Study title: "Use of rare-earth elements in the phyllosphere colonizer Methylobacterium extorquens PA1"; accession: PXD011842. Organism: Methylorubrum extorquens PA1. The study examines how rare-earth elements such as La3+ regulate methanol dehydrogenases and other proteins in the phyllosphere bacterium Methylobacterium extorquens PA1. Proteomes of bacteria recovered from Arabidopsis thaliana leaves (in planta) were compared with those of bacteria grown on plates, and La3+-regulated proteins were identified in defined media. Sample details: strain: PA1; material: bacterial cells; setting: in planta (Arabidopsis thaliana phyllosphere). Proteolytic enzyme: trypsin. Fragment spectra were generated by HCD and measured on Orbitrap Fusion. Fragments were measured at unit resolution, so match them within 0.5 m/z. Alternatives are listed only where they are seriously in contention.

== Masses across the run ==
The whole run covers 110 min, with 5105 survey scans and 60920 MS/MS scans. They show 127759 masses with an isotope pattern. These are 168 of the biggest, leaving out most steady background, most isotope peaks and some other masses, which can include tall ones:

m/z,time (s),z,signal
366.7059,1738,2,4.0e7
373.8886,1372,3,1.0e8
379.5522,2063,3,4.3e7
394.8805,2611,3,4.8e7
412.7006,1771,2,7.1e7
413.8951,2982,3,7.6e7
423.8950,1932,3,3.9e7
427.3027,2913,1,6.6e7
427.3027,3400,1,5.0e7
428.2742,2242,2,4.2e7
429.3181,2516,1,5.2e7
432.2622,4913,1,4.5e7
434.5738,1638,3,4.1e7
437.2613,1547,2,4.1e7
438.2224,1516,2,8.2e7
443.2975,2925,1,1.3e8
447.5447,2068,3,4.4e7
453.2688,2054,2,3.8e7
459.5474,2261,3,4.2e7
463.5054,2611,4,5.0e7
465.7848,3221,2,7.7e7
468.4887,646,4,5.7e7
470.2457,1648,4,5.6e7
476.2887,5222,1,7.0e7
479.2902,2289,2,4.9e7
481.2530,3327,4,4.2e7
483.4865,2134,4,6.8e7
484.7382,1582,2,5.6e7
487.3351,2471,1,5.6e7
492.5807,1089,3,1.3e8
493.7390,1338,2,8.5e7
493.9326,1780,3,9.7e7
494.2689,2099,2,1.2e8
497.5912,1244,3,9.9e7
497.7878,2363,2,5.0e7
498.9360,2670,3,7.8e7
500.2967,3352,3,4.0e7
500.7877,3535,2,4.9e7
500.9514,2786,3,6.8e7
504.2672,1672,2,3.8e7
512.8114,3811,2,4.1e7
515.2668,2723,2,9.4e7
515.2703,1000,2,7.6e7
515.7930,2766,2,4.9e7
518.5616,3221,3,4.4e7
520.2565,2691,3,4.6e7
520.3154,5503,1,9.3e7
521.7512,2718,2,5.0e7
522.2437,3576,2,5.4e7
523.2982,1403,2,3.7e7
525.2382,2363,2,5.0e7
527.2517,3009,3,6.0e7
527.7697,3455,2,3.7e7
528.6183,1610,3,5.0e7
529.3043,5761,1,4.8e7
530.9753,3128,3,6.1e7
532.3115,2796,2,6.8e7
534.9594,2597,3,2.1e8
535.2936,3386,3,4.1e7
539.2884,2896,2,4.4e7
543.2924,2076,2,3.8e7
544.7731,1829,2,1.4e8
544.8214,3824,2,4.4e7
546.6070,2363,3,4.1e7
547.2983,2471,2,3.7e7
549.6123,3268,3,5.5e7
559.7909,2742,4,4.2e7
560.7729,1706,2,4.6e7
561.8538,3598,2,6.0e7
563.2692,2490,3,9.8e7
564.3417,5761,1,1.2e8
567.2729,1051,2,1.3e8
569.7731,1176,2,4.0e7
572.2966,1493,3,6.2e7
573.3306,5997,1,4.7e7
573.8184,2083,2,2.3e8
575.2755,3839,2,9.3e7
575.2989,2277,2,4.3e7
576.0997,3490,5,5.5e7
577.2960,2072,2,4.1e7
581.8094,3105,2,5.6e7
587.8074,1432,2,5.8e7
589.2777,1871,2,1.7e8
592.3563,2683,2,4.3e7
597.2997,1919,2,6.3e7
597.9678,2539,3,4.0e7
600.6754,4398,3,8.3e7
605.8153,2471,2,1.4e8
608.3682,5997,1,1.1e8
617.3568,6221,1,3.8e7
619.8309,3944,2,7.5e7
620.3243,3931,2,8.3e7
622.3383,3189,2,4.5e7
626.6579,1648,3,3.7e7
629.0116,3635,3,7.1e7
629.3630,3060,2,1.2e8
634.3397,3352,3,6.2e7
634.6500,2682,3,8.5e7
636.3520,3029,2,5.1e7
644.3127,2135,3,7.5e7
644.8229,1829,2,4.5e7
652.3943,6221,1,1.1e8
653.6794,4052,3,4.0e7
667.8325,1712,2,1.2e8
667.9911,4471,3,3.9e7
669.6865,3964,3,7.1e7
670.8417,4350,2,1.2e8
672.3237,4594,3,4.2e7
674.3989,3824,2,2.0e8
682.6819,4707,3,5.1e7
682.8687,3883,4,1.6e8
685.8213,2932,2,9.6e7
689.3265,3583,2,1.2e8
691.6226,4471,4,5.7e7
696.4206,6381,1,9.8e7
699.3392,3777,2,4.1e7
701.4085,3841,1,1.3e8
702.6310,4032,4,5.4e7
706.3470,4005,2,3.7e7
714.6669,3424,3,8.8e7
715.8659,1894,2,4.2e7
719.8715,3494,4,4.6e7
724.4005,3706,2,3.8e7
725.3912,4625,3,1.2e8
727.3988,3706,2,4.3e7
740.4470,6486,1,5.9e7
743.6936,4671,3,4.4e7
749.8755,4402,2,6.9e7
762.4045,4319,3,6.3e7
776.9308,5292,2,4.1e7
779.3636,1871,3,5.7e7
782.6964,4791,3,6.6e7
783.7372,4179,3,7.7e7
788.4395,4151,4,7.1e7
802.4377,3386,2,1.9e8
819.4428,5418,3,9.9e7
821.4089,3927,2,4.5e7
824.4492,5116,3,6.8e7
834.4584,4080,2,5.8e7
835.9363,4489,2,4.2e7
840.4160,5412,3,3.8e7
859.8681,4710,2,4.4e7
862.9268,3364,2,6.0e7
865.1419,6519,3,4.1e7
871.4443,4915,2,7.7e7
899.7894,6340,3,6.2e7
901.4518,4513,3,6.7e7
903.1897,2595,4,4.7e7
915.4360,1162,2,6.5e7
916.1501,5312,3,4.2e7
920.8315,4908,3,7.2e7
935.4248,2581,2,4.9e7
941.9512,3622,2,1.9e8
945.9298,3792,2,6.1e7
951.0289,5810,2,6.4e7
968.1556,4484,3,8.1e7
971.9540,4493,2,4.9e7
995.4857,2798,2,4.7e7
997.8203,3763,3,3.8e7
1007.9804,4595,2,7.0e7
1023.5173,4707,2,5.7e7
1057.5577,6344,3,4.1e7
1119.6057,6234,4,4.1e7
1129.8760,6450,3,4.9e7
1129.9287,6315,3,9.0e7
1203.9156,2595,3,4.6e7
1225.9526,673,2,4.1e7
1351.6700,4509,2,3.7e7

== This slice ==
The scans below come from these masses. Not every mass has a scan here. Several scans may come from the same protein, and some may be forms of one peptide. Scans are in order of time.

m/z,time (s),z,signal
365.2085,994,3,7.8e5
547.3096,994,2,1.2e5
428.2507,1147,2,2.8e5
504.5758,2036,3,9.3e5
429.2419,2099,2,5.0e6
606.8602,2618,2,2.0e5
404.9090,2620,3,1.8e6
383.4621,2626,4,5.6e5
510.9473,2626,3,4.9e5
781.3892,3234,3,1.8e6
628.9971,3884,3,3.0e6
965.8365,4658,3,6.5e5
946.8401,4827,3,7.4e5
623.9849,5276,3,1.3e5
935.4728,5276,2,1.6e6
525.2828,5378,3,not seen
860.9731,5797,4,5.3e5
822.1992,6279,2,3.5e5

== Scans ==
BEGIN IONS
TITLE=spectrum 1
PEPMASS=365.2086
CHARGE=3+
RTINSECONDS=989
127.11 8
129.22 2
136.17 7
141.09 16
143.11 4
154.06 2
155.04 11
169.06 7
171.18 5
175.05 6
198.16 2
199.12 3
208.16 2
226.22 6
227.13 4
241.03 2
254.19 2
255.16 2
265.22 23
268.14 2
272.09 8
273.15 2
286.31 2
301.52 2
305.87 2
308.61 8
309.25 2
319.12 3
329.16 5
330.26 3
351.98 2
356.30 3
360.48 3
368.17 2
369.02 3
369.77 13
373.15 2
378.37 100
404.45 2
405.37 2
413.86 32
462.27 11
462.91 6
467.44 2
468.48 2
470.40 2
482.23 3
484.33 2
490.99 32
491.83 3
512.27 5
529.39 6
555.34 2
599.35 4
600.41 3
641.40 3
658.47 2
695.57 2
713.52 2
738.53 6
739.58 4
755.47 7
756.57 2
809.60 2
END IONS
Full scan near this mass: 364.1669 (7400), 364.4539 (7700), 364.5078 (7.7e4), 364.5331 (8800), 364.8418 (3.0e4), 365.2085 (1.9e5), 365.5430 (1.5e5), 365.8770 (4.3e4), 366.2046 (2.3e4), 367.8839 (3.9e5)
Sequence: LGPAPETRPR (confident)
Interpreted peaks: 143.11 a2, 171.18 b2, 254.19 y2-18, 265.22 y4(2+), 378.37 y6(2+), 413.86 y7(2+), 462.27 y8(2+), 490.99 y9(2+), 529.39 y4, 641.40 y5-17, 755.47 y6, 756.57 y6+i

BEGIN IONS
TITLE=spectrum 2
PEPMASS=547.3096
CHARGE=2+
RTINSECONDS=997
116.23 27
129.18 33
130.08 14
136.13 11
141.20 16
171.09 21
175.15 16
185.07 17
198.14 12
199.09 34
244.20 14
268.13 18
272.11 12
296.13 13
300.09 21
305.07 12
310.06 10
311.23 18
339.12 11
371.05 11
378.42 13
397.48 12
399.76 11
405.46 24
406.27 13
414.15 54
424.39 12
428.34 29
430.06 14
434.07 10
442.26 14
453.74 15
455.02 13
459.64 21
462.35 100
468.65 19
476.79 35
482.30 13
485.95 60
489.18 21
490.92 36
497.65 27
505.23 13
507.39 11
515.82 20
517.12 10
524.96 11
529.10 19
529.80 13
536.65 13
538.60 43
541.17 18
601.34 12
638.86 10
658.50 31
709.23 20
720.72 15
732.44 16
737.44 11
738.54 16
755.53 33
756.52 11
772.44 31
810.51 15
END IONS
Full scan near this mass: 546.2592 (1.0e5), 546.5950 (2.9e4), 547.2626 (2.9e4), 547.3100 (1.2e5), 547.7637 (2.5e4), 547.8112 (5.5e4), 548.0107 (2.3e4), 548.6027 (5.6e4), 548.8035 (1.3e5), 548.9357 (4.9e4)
Same neutral mass as scan 1, at another charge and at about the same time. Shared peaks include scan 1's b2, y6, y6(2+), y7(2+), y8(2+) and y9(2+).
Sequence: LGPAPETRPR (confident)
Interpreted peaks: 171.09 b2, 175.15 y1, 268.13 b3, 272.11 y2, 311.23 a4, 339.12 b4, 378.42 y6(2+), 414.15 y7(2+), 428.34 y3, 462.35 y8(2+), 490.92 y9(2+), 538.60 p-18(2+), 658.50 y5, 755.53 y6, 756.52 y6+i

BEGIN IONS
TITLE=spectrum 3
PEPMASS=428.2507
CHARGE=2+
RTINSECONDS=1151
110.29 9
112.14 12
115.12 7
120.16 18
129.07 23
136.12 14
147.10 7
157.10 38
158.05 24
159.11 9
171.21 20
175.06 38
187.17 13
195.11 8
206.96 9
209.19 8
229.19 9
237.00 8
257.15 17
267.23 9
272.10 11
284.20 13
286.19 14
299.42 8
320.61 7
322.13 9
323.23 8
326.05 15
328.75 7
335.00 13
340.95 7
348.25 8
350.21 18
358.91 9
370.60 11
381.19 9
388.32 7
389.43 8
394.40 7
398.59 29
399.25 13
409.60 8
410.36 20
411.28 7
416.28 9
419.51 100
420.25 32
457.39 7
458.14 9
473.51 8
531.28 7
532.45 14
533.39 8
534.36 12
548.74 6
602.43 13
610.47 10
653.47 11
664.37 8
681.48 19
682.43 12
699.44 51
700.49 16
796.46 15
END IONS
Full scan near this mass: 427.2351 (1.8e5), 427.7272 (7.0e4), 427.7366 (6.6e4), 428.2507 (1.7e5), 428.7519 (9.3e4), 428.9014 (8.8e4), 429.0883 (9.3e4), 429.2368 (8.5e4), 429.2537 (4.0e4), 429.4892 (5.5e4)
Sequence: RPWLGAR (confident)
Interpreted peaks: 129.07 a1, 157.10 y1-18, 175.06 y1, 229.19 y2-17, 286.19 y3-17, 350.21 y6(2+), 399.25 y4-17, 416.28 y4, 419.51 p-18(2+), 602.43 y5, 610.47 b5, 664.37 b6-17, 681.48 b6, 699.44 y6, 700.49 y6+i

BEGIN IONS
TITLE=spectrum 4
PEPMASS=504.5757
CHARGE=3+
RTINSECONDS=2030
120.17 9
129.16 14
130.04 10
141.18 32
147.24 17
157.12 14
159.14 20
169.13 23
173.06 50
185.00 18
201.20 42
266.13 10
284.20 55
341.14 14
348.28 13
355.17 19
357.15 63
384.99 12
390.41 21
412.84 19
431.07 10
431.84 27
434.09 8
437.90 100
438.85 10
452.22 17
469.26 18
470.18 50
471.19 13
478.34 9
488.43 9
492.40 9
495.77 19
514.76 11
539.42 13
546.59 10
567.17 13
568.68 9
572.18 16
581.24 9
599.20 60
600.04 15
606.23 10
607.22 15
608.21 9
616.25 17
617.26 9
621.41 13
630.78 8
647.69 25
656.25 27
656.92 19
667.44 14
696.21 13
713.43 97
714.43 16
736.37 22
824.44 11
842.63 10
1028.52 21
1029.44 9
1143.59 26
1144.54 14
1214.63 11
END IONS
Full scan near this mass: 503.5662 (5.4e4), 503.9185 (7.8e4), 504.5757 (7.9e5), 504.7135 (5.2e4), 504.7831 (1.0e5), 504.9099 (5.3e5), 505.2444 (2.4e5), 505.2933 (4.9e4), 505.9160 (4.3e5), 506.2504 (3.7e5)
Sequence: ISPADGEEPFNAHK (confident)
Interpreted peaks: 120.17 imm F, 129.16 y1-18, 147.24 y1, 173.06 a2, 201.20 b2, 284.20 y2, 355.17 y3, 357.15 y6(2+), 412.84 y7-18(2+), 437.90 y12(3+), 452.22 y4-17, 469.26 y4, 514.76 y9(2+), 572.18 y10(2+), 616.25 y5, 617.26 y5+i, 656.25 y12(2+), 713.43 y6, 714.43 y6+i, 824.44 y7-18, 1028.52 y9, 1029.44 y9+i, 1143.59 y10, 1144.54 y10+i, 1214.63 y11

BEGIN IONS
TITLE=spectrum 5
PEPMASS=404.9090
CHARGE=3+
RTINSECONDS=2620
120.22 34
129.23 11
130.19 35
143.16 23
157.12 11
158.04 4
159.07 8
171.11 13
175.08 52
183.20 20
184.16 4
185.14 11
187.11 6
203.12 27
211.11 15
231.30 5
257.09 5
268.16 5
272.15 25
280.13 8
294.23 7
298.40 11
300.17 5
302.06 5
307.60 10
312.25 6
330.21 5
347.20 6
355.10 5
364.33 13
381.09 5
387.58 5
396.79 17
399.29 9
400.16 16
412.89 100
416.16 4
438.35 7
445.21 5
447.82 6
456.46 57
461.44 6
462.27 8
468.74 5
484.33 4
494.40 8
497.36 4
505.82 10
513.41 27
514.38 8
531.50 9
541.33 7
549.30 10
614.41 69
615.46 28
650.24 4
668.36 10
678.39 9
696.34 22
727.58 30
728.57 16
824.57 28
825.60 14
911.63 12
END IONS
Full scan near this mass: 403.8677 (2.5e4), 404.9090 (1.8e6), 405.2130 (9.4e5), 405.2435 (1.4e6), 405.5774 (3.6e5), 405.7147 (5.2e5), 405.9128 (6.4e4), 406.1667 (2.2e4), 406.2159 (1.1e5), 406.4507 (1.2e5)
Sequence: MAVSPLTLKPR (confident)
Interpreted peaks: 157.12 y1-18, 175.08 y1 or a2, 185.14 b2-18, 203.12 b2, 272.15 y2, 300.17 b6(2+), 302.06 b3, 307.60 y5(2+), 364.33 y6(2+), 400.16 y3, 412.89 y7(2+), 456.46 y8(2+), 462.27 b9-18(2+), 505.82 y9(2+), 513.41 y4, 514.38 y4+i, 541.33 y10(2+), 614.41 y5, 615.46 y5+i, 727.58 y6, 728.57 y6+i, 824.57 y7, 825.60 y7+i, 911.63 y8

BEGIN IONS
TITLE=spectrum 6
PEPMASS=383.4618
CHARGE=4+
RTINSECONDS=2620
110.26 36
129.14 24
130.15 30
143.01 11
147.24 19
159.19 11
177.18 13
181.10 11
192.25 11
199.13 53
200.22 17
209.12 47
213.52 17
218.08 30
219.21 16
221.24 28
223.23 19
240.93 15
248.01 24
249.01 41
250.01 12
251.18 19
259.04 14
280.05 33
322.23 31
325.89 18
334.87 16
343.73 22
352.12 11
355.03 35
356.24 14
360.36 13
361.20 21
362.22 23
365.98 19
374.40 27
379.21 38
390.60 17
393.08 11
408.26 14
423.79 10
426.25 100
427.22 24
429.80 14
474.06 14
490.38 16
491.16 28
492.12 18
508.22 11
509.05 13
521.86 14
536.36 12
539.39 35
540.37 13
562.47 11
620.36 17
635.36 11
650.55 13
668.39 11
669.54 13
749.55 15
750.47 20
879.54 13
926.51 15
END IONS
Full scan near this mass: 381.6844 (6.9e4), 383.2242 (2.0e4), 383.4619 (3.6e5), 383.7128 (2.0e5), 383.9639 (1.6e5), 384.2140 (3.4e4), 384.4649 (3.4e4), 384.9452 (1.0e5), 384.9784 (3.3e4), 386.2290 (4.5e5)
Sequence: LLQHIEEEIAHAK (confident)
Interpreted peaks: 110.26 imm H, 129.14 y1-18, 147.24 y1, 199.13 a2, 209.12 b2-18, 218.08 y2, 334.87 y6(2+), 355.03 y3, 379.21 p-18(4+), 408.26 y4-18, 426.25 y4, 427.22 y4+i, 539.39 y5, 540.37 y5+i, 668.39 y6, 926.51 y8

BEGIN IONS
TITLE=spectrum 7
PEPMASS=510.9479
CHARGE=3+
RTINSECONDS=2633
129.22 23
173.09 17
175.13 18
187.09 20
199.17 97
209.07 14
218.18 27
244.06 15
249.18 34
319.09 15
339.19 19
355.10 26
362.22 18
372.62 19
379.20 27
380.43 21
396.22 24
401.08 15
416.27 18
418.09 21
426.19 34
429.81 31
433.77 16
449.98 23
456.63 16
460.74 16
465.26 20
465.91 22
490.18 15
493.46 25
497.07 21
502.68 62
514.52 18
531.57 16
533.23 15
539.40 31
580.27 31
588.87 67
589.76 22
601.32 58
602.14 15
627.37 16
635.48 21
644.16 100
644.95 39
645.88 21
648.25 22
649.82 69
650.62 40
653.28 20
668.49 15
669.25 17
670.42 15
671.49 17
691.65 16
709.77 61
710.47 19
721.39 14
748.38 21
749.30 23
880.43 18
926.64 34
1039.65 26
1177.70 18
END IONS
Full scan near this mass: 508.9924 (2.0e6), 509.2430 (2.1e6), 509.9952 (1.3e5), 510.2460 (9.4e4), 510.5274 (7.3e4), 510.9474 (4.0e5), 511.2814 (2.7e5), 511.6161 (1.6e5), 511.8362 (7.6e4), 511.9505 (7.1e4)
Same neutral mass as scan 6, at another charge and at about the same time. The peaks in common include scan 6's y2, y4, y5, y6 and y8.
Sequence: LLQHIEEEIAHAK (confident)
Interpreted peaks: 129.22 y1-18, 199.17 a2, 218.18 y2, 355.10 y3 or b3, 426.19 y4, 497.07 b8(2+), 539.40 y5, 588.87 y10(2+) or b10(2+), 653.28 y11(2+), 668.49 y6, 709.77 y12(2+), 926.64 y8, 1039.65 y9

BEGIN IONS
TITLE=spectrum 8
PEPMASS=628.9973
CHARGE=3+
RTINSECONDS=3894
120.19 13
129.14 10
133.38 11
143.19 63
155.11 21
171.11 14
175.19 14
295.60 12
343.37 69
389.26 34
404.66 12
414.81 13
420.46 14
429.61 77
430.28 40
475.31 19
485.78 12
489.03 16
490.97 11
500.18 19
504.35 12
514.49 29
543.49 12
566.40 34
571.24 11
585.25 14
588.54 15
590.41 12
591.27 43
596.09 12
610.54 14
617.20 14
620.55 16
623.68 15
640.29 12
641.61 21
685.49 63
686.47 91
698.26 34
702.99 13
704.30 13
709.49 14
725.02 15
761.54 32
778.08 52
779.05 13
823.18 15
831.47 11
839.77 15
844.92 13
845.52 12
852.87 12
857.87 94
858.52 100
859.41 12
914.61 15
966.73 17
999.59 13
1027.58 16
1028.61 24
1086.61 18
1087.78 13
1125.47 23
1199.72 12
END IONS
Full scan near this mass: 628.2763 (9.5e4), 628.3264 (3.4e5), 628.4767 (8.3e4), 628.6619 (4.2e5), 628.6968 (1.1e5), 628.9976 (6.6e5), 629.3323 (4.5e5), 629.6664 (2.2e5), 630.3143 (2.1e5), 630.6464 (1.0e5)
Sequence: GIC[Carbamidomethyl]C[Carbamidomethyl]LRPGIPGLSDTIR (confident)
Interpreted peaks: 143.19 a2, 171.11 b2, 175.19 y1, 389.26 y3, 429.61 y8(2+) or b7(2+), 504.35 y4, 514.49 b9(2+), 591.27 y5, 641.61 y12(2+), 698.26 y13(2+), 704.30 y6, 761.54 y7, 778.08 y14(2+), 857.87 y15(2+), 858.52 y8, 859.41 y8+i, 914.61 y16(2+) or b8, 1027.58 b9, 1028.61 y10, 1125.47 y11

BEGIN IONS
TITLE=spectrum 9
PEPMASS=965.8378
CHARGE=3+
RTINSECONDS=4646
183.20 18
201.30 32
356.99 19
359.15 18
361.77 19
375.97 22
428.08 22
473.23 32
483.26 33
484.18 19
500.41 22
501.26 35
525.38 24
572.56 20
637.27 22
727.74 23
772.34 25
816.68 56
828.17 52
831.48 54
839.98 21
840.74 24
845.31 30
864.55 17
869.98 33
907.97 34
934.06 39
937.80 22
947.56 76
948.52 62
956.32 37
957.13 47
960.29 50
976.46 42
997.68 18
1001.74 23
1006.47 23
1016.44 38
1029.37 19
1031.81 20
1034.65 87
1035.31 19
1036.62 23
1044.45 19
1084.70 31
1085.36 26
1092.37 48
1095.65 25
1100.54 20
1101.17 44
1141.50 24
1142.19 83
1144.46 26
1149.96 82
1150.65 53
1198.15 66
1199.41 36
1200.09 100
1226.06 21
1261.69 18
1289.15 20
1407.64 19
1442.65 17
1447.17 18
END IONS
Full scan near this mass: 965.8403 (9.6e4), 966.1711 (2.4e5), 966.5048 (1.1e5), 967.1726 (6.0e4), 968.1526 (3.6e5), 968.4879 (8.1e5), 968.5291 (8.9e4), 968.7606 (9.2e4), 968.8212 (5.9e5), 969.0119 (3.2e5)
Sequence: SLGSGVIVDGSGLVITNNHVIENMNEVK (fairly confident)
Interpreted peaks: 183.20 b2-18, 201.30 b2, 483.26 b6-18, 501.26 b6, 828.17 y14(2+), 934.06 y16(2+), 976.46 y8, 1006.47 y18(2+), 1029.37 b12, 1034.65 y19(2+), 1092.37 y20(2+), 1141.50 y21(2+), 1198.15 y22(2+)

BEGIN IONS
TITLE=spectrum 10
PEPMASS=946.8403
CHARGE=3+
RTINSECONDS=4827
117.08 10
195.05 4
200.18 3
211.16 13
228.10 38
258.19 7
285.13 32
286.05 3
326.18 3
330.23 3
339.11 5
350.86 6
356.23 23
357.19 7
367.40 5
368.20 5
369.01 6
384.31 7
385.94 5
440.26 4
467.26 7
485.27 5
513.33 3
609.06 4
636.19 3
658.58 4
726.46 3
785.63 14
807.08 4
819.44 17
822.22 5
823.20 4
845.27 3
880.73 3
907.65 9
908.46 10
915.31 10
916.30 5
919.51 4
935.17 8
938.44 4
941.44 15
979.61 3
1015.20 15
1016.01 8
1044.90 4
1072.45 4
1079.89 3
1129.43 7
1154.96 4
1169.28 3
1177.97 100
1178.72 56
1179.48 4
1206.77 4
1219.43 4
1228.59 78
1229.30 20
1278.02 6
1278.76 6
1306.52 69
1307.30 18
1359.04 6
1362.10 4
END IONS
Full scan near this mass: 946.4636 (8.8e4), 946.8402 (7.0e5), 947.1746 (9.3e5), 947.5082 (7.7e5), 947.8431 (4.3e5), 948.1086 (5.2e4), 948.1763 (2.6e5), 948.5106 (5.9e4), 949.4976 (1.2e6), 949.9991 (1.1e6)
Sequence: VQGVTPDIAESVGLDRPTGVLVASMQAK (fairly confident)
Interpreted peaks: 211.16 b2-17, 228.10 b2, 285.13 b3, 356.23 a4, 384.31 b4, 467.26 b5-18, 485.27 b5, 785.63 y23(3+), 819.44 b16(2+) or y24(3+), 822.22 y16(2+), 915.31 y18(2+), 979.61 y19(2+), 1015.20 y20(2+), 1177.97 y23(2+), 1178.72 b12-18, 1228.59 y24(2+), 1306.52 y26(2+)

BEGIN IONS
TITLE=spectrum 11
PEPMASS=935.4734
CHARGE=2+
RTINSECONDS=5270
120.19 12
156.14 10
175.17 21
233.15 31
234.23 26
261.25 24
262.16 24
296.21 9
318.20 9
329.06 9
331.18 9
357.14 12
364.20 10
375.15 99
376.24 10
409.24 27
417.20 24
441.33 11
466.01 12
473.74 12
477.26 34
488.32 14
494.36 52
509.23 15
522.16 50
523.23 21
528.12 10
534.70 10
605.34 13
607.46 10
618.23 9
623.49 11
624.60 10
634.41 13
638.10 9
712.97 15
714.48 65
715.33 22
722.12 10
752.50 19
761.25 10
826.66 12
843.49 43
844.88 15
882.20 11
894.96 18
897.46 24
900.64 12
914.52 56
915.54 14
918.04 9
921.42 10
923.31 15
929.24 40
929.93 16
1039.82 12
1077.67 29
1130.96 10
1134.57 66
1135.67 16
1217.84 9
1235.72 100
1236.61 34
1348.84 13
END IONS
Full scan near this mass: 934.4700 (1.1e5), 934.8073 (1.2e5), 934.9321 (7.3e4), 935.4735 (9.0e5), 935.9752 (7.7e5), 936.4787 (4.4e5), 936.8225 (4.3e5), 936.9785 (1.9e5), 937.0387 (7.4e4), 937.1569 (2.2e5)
Sequence: IFNFITGYAEPAELER (confident)
Interpreted peaks: 120.19 imm F, 175.17 y1, 233.15 a2, 261.25 b2, 375.15 b3, 376.24 b3+i, 417.20 y3, 494.36 a4, 522.16 b4, 523.23 b4+i, 607.46 a5, 714.48 y6, 715.33 y6+i, 843.49 y7, 897.46 y8-17, 914.52 y8, 915.54 y8+i, 1077.67 y9, 1134.57 y10, 1135.67 y10+i, 1235.72 y11, 1236.61 y11+i, 1348.84 y12

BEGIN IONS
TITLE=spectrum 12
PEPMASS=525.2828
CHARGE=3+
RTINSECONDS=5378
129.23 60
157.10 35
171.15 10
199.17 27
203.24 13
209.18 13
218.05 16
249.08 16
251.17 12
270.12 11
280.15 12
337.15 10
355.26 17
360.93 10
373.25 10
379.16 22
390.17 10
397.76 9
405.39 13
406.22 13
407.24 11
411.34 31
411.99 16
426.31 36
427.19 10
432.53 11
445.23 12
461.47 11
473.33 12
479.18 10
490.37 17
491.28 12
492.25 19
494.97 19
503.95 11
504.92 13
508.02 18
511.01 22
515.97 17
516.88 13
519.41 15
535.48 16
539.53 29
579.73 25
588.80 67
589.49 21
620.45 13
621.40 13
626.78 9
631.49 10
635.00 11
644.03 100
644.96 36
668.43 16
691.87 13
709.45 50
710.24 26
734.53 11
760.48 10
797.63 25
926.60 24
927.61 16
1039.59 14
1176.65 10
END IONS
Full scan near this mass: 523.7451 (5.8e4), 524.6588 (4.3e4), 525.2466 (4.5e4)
Compared with scan 7, the neutral mass is about 43.00 Da heavier. The peaks in common include that scan's y4, y5, y6, y8, y9 and y12(2+).
Sequence: [Carbamyl]-LLQHIEEEIAHAK (fairly confident)
Interpreted peaks: 129.23 a1 or y1-18, 157.10 b1, 355.26 y3, 426.31 y4, 427.19 y4+i, 519.41 p-18(3+), 535.48 b4, 539.53 y5, 588.80 y10(2+), 620.45 a5, 631.49 b5-17, 644.03 y11-18(2+), 668.43 y6, 709.45 y12(2+), 797.63 y7, 926.60 y8, 927.61 y8+i, 1039.59 y9, 1176.65 y10

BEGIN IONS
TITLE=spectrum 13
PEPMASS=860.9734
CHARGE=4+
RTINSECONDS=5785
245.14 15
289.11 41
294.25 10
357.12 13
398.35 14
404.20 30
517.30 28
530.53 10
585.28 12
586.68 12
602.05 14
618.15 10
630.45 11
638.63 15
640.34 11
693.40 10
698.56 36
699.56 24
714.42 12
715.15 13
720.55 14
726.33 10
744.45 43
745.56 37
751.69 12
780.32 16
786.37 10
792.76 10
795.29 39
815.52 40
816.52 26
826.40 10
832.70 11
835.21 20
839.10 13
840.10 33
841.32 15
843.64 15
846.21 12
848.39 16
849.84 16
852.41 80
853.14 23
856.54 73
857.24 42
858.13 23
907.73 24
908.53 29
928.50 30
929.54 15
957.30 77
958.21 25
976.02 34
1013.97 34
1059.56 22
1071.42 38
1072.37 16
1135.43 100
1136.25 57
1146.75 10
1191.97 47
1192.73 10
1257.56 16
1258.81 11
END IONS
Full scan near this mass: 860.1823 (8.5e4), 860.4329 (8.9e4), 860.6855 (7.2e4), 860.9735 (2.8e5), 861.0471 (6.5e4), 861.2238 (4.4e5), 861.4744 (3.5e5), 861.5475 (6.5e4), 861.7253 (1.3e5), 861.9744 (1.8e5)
Sequence: RVESLLPITNPTVHQQVLDQIMLANLLDNR (confident)
Interpreted peaks: 289.11 y2, 398.35 b7(2+), 404.20 y3, 517.30 y4, 530.53 y9(2+), 585.28 b5, 630.45 y5, 638.63 b17(3+), 698.56 b6, 744.45 y6, 815.52 y7, 816.52 y7+i, 843.64 b15(2+), 856.54 p-18(4+), 907.73 b16(2+), 908.53 b8, 928.50 y8, 929.54 y8+i, 957.30 b17(2+), 1059.56 y9, 1071.42 b19(2+), 1135.43 b20(2+), 1191.97 b21(2+)

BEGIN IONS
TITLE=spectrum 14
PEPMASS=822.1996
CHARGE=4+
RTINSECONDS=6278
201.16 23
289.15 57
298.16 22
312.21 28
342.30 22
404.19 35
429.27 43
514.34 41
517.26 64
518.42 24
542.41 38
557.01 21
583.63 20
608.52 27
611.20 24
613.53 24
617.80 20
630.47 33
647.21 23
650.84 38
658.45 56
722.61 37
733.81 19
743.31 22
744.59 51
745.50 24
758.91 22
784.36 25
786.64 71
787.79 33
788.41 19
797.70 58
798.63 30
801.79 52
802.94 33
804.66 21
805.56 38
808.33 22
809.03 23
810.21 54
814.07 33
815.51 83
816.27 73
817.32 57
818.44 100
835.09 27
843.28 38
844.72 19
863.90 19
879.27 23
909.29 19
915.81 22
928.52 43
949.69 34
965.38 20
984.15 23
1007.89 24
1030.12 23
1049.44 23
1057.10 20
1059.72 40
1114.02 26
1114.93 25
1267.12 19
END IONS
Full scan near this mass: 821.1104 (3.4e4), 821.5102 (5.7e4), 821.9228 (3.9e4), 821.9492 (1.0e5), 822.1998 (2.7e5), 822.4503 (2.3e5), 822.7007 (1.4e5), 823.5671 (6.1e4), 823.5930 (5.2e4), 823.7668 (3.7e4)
Sequence: VESLLPITNPTVHQQVLDQIMLANLLDNR via the M+1 peak (confident)
Interpreted peaks: 201.16 a2, 289.15 y2, 298.16 b3-18, 404.19 y3, 429.27 b4, 517.26 y4, 518.42 y4+i, 542.41 b5, 630.47 y5, 650.84 y11(2+), 744.59 y6, 745.50 y6+i, 815.51 y7, 879.27 b16(2+), 928.52 y8, 984.15 b18-18(2+), 1057.10 b19(2+), 1059.72 y9, 1114.02 b20(2+), 1267.12 y22(2+)

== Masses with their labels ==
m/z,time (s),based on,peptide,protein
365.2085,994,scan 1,LGPAPETRPR,DegQ family serine endoprotease (A0A1P8QUM7)
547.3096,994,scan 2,LGPAPETRPR,DegQ family serine endoprotease (A0A1P8QUM7)
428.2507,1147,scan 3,RPWLGAR,DegQ family serine endoprotease (A0A1P8QUM7)
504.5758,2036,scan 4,ISPADGEEPFNAHK,ppk
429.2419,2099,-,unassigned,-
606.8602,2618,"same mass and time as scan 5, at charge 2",MAVSPLTLKPR,ppk
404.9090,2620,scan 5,MAVSPLTLKPR,ppk
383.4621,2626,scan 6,LLQHIEEEIAHAK,ppk
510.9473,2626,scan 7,LLQHIEEEIAHAK,ppk
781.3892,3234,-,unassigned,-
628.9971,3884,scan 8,GIC[Carbamidomethyl]C[Carbamidomethyl]LRPGIPGLSDTIR,ppk
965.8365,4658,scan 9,SLGSGVIVDGSGLVITNNHVIENMNEVK,DegQ family serine endoprotease (A0A1P8QUM7)
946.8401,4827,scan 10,VQGVTPDIAESVGLDRPTGVLVASMQAK,DegQ family serine endoprotease (A0A1P8QUM7)
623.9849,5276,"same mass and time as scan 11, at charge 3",IFNFITGYAEPAELER,ppk
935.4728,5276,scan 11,IFNFITGYAEPAELER,ppk
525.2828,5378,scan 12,[Carbamyl]-LLQHIEEEIAHAK,ppk
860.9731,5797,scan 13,RVESLLPITNPTVHQQVLDQIMLANLLDNR,ppk
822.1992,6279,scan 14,VESLLPITNPTVHQQVLDQIMLANLLDNR via the M+1 peak,ppk

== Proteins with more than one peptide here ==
- Scans 1, 2, 3, 9 and 10: 4 peptides of DegQ family serine endoprotease (KEC54_12565, A0A1P8QUM7, Methylorubrum extorquens). These scans cover residues 111-138, 287-321 and 379-388 of its 488 residues.
- Scans 4, 5, 6, 7, 8, 11, 12, 13 and 14: 7 peptides of Polyphosphate kinase (ppk, A0A1S1P539, Methylorubrum extorquens). These scans cover residues 563-602, 641-657, 702-731 and 745-758 of its 788 residues.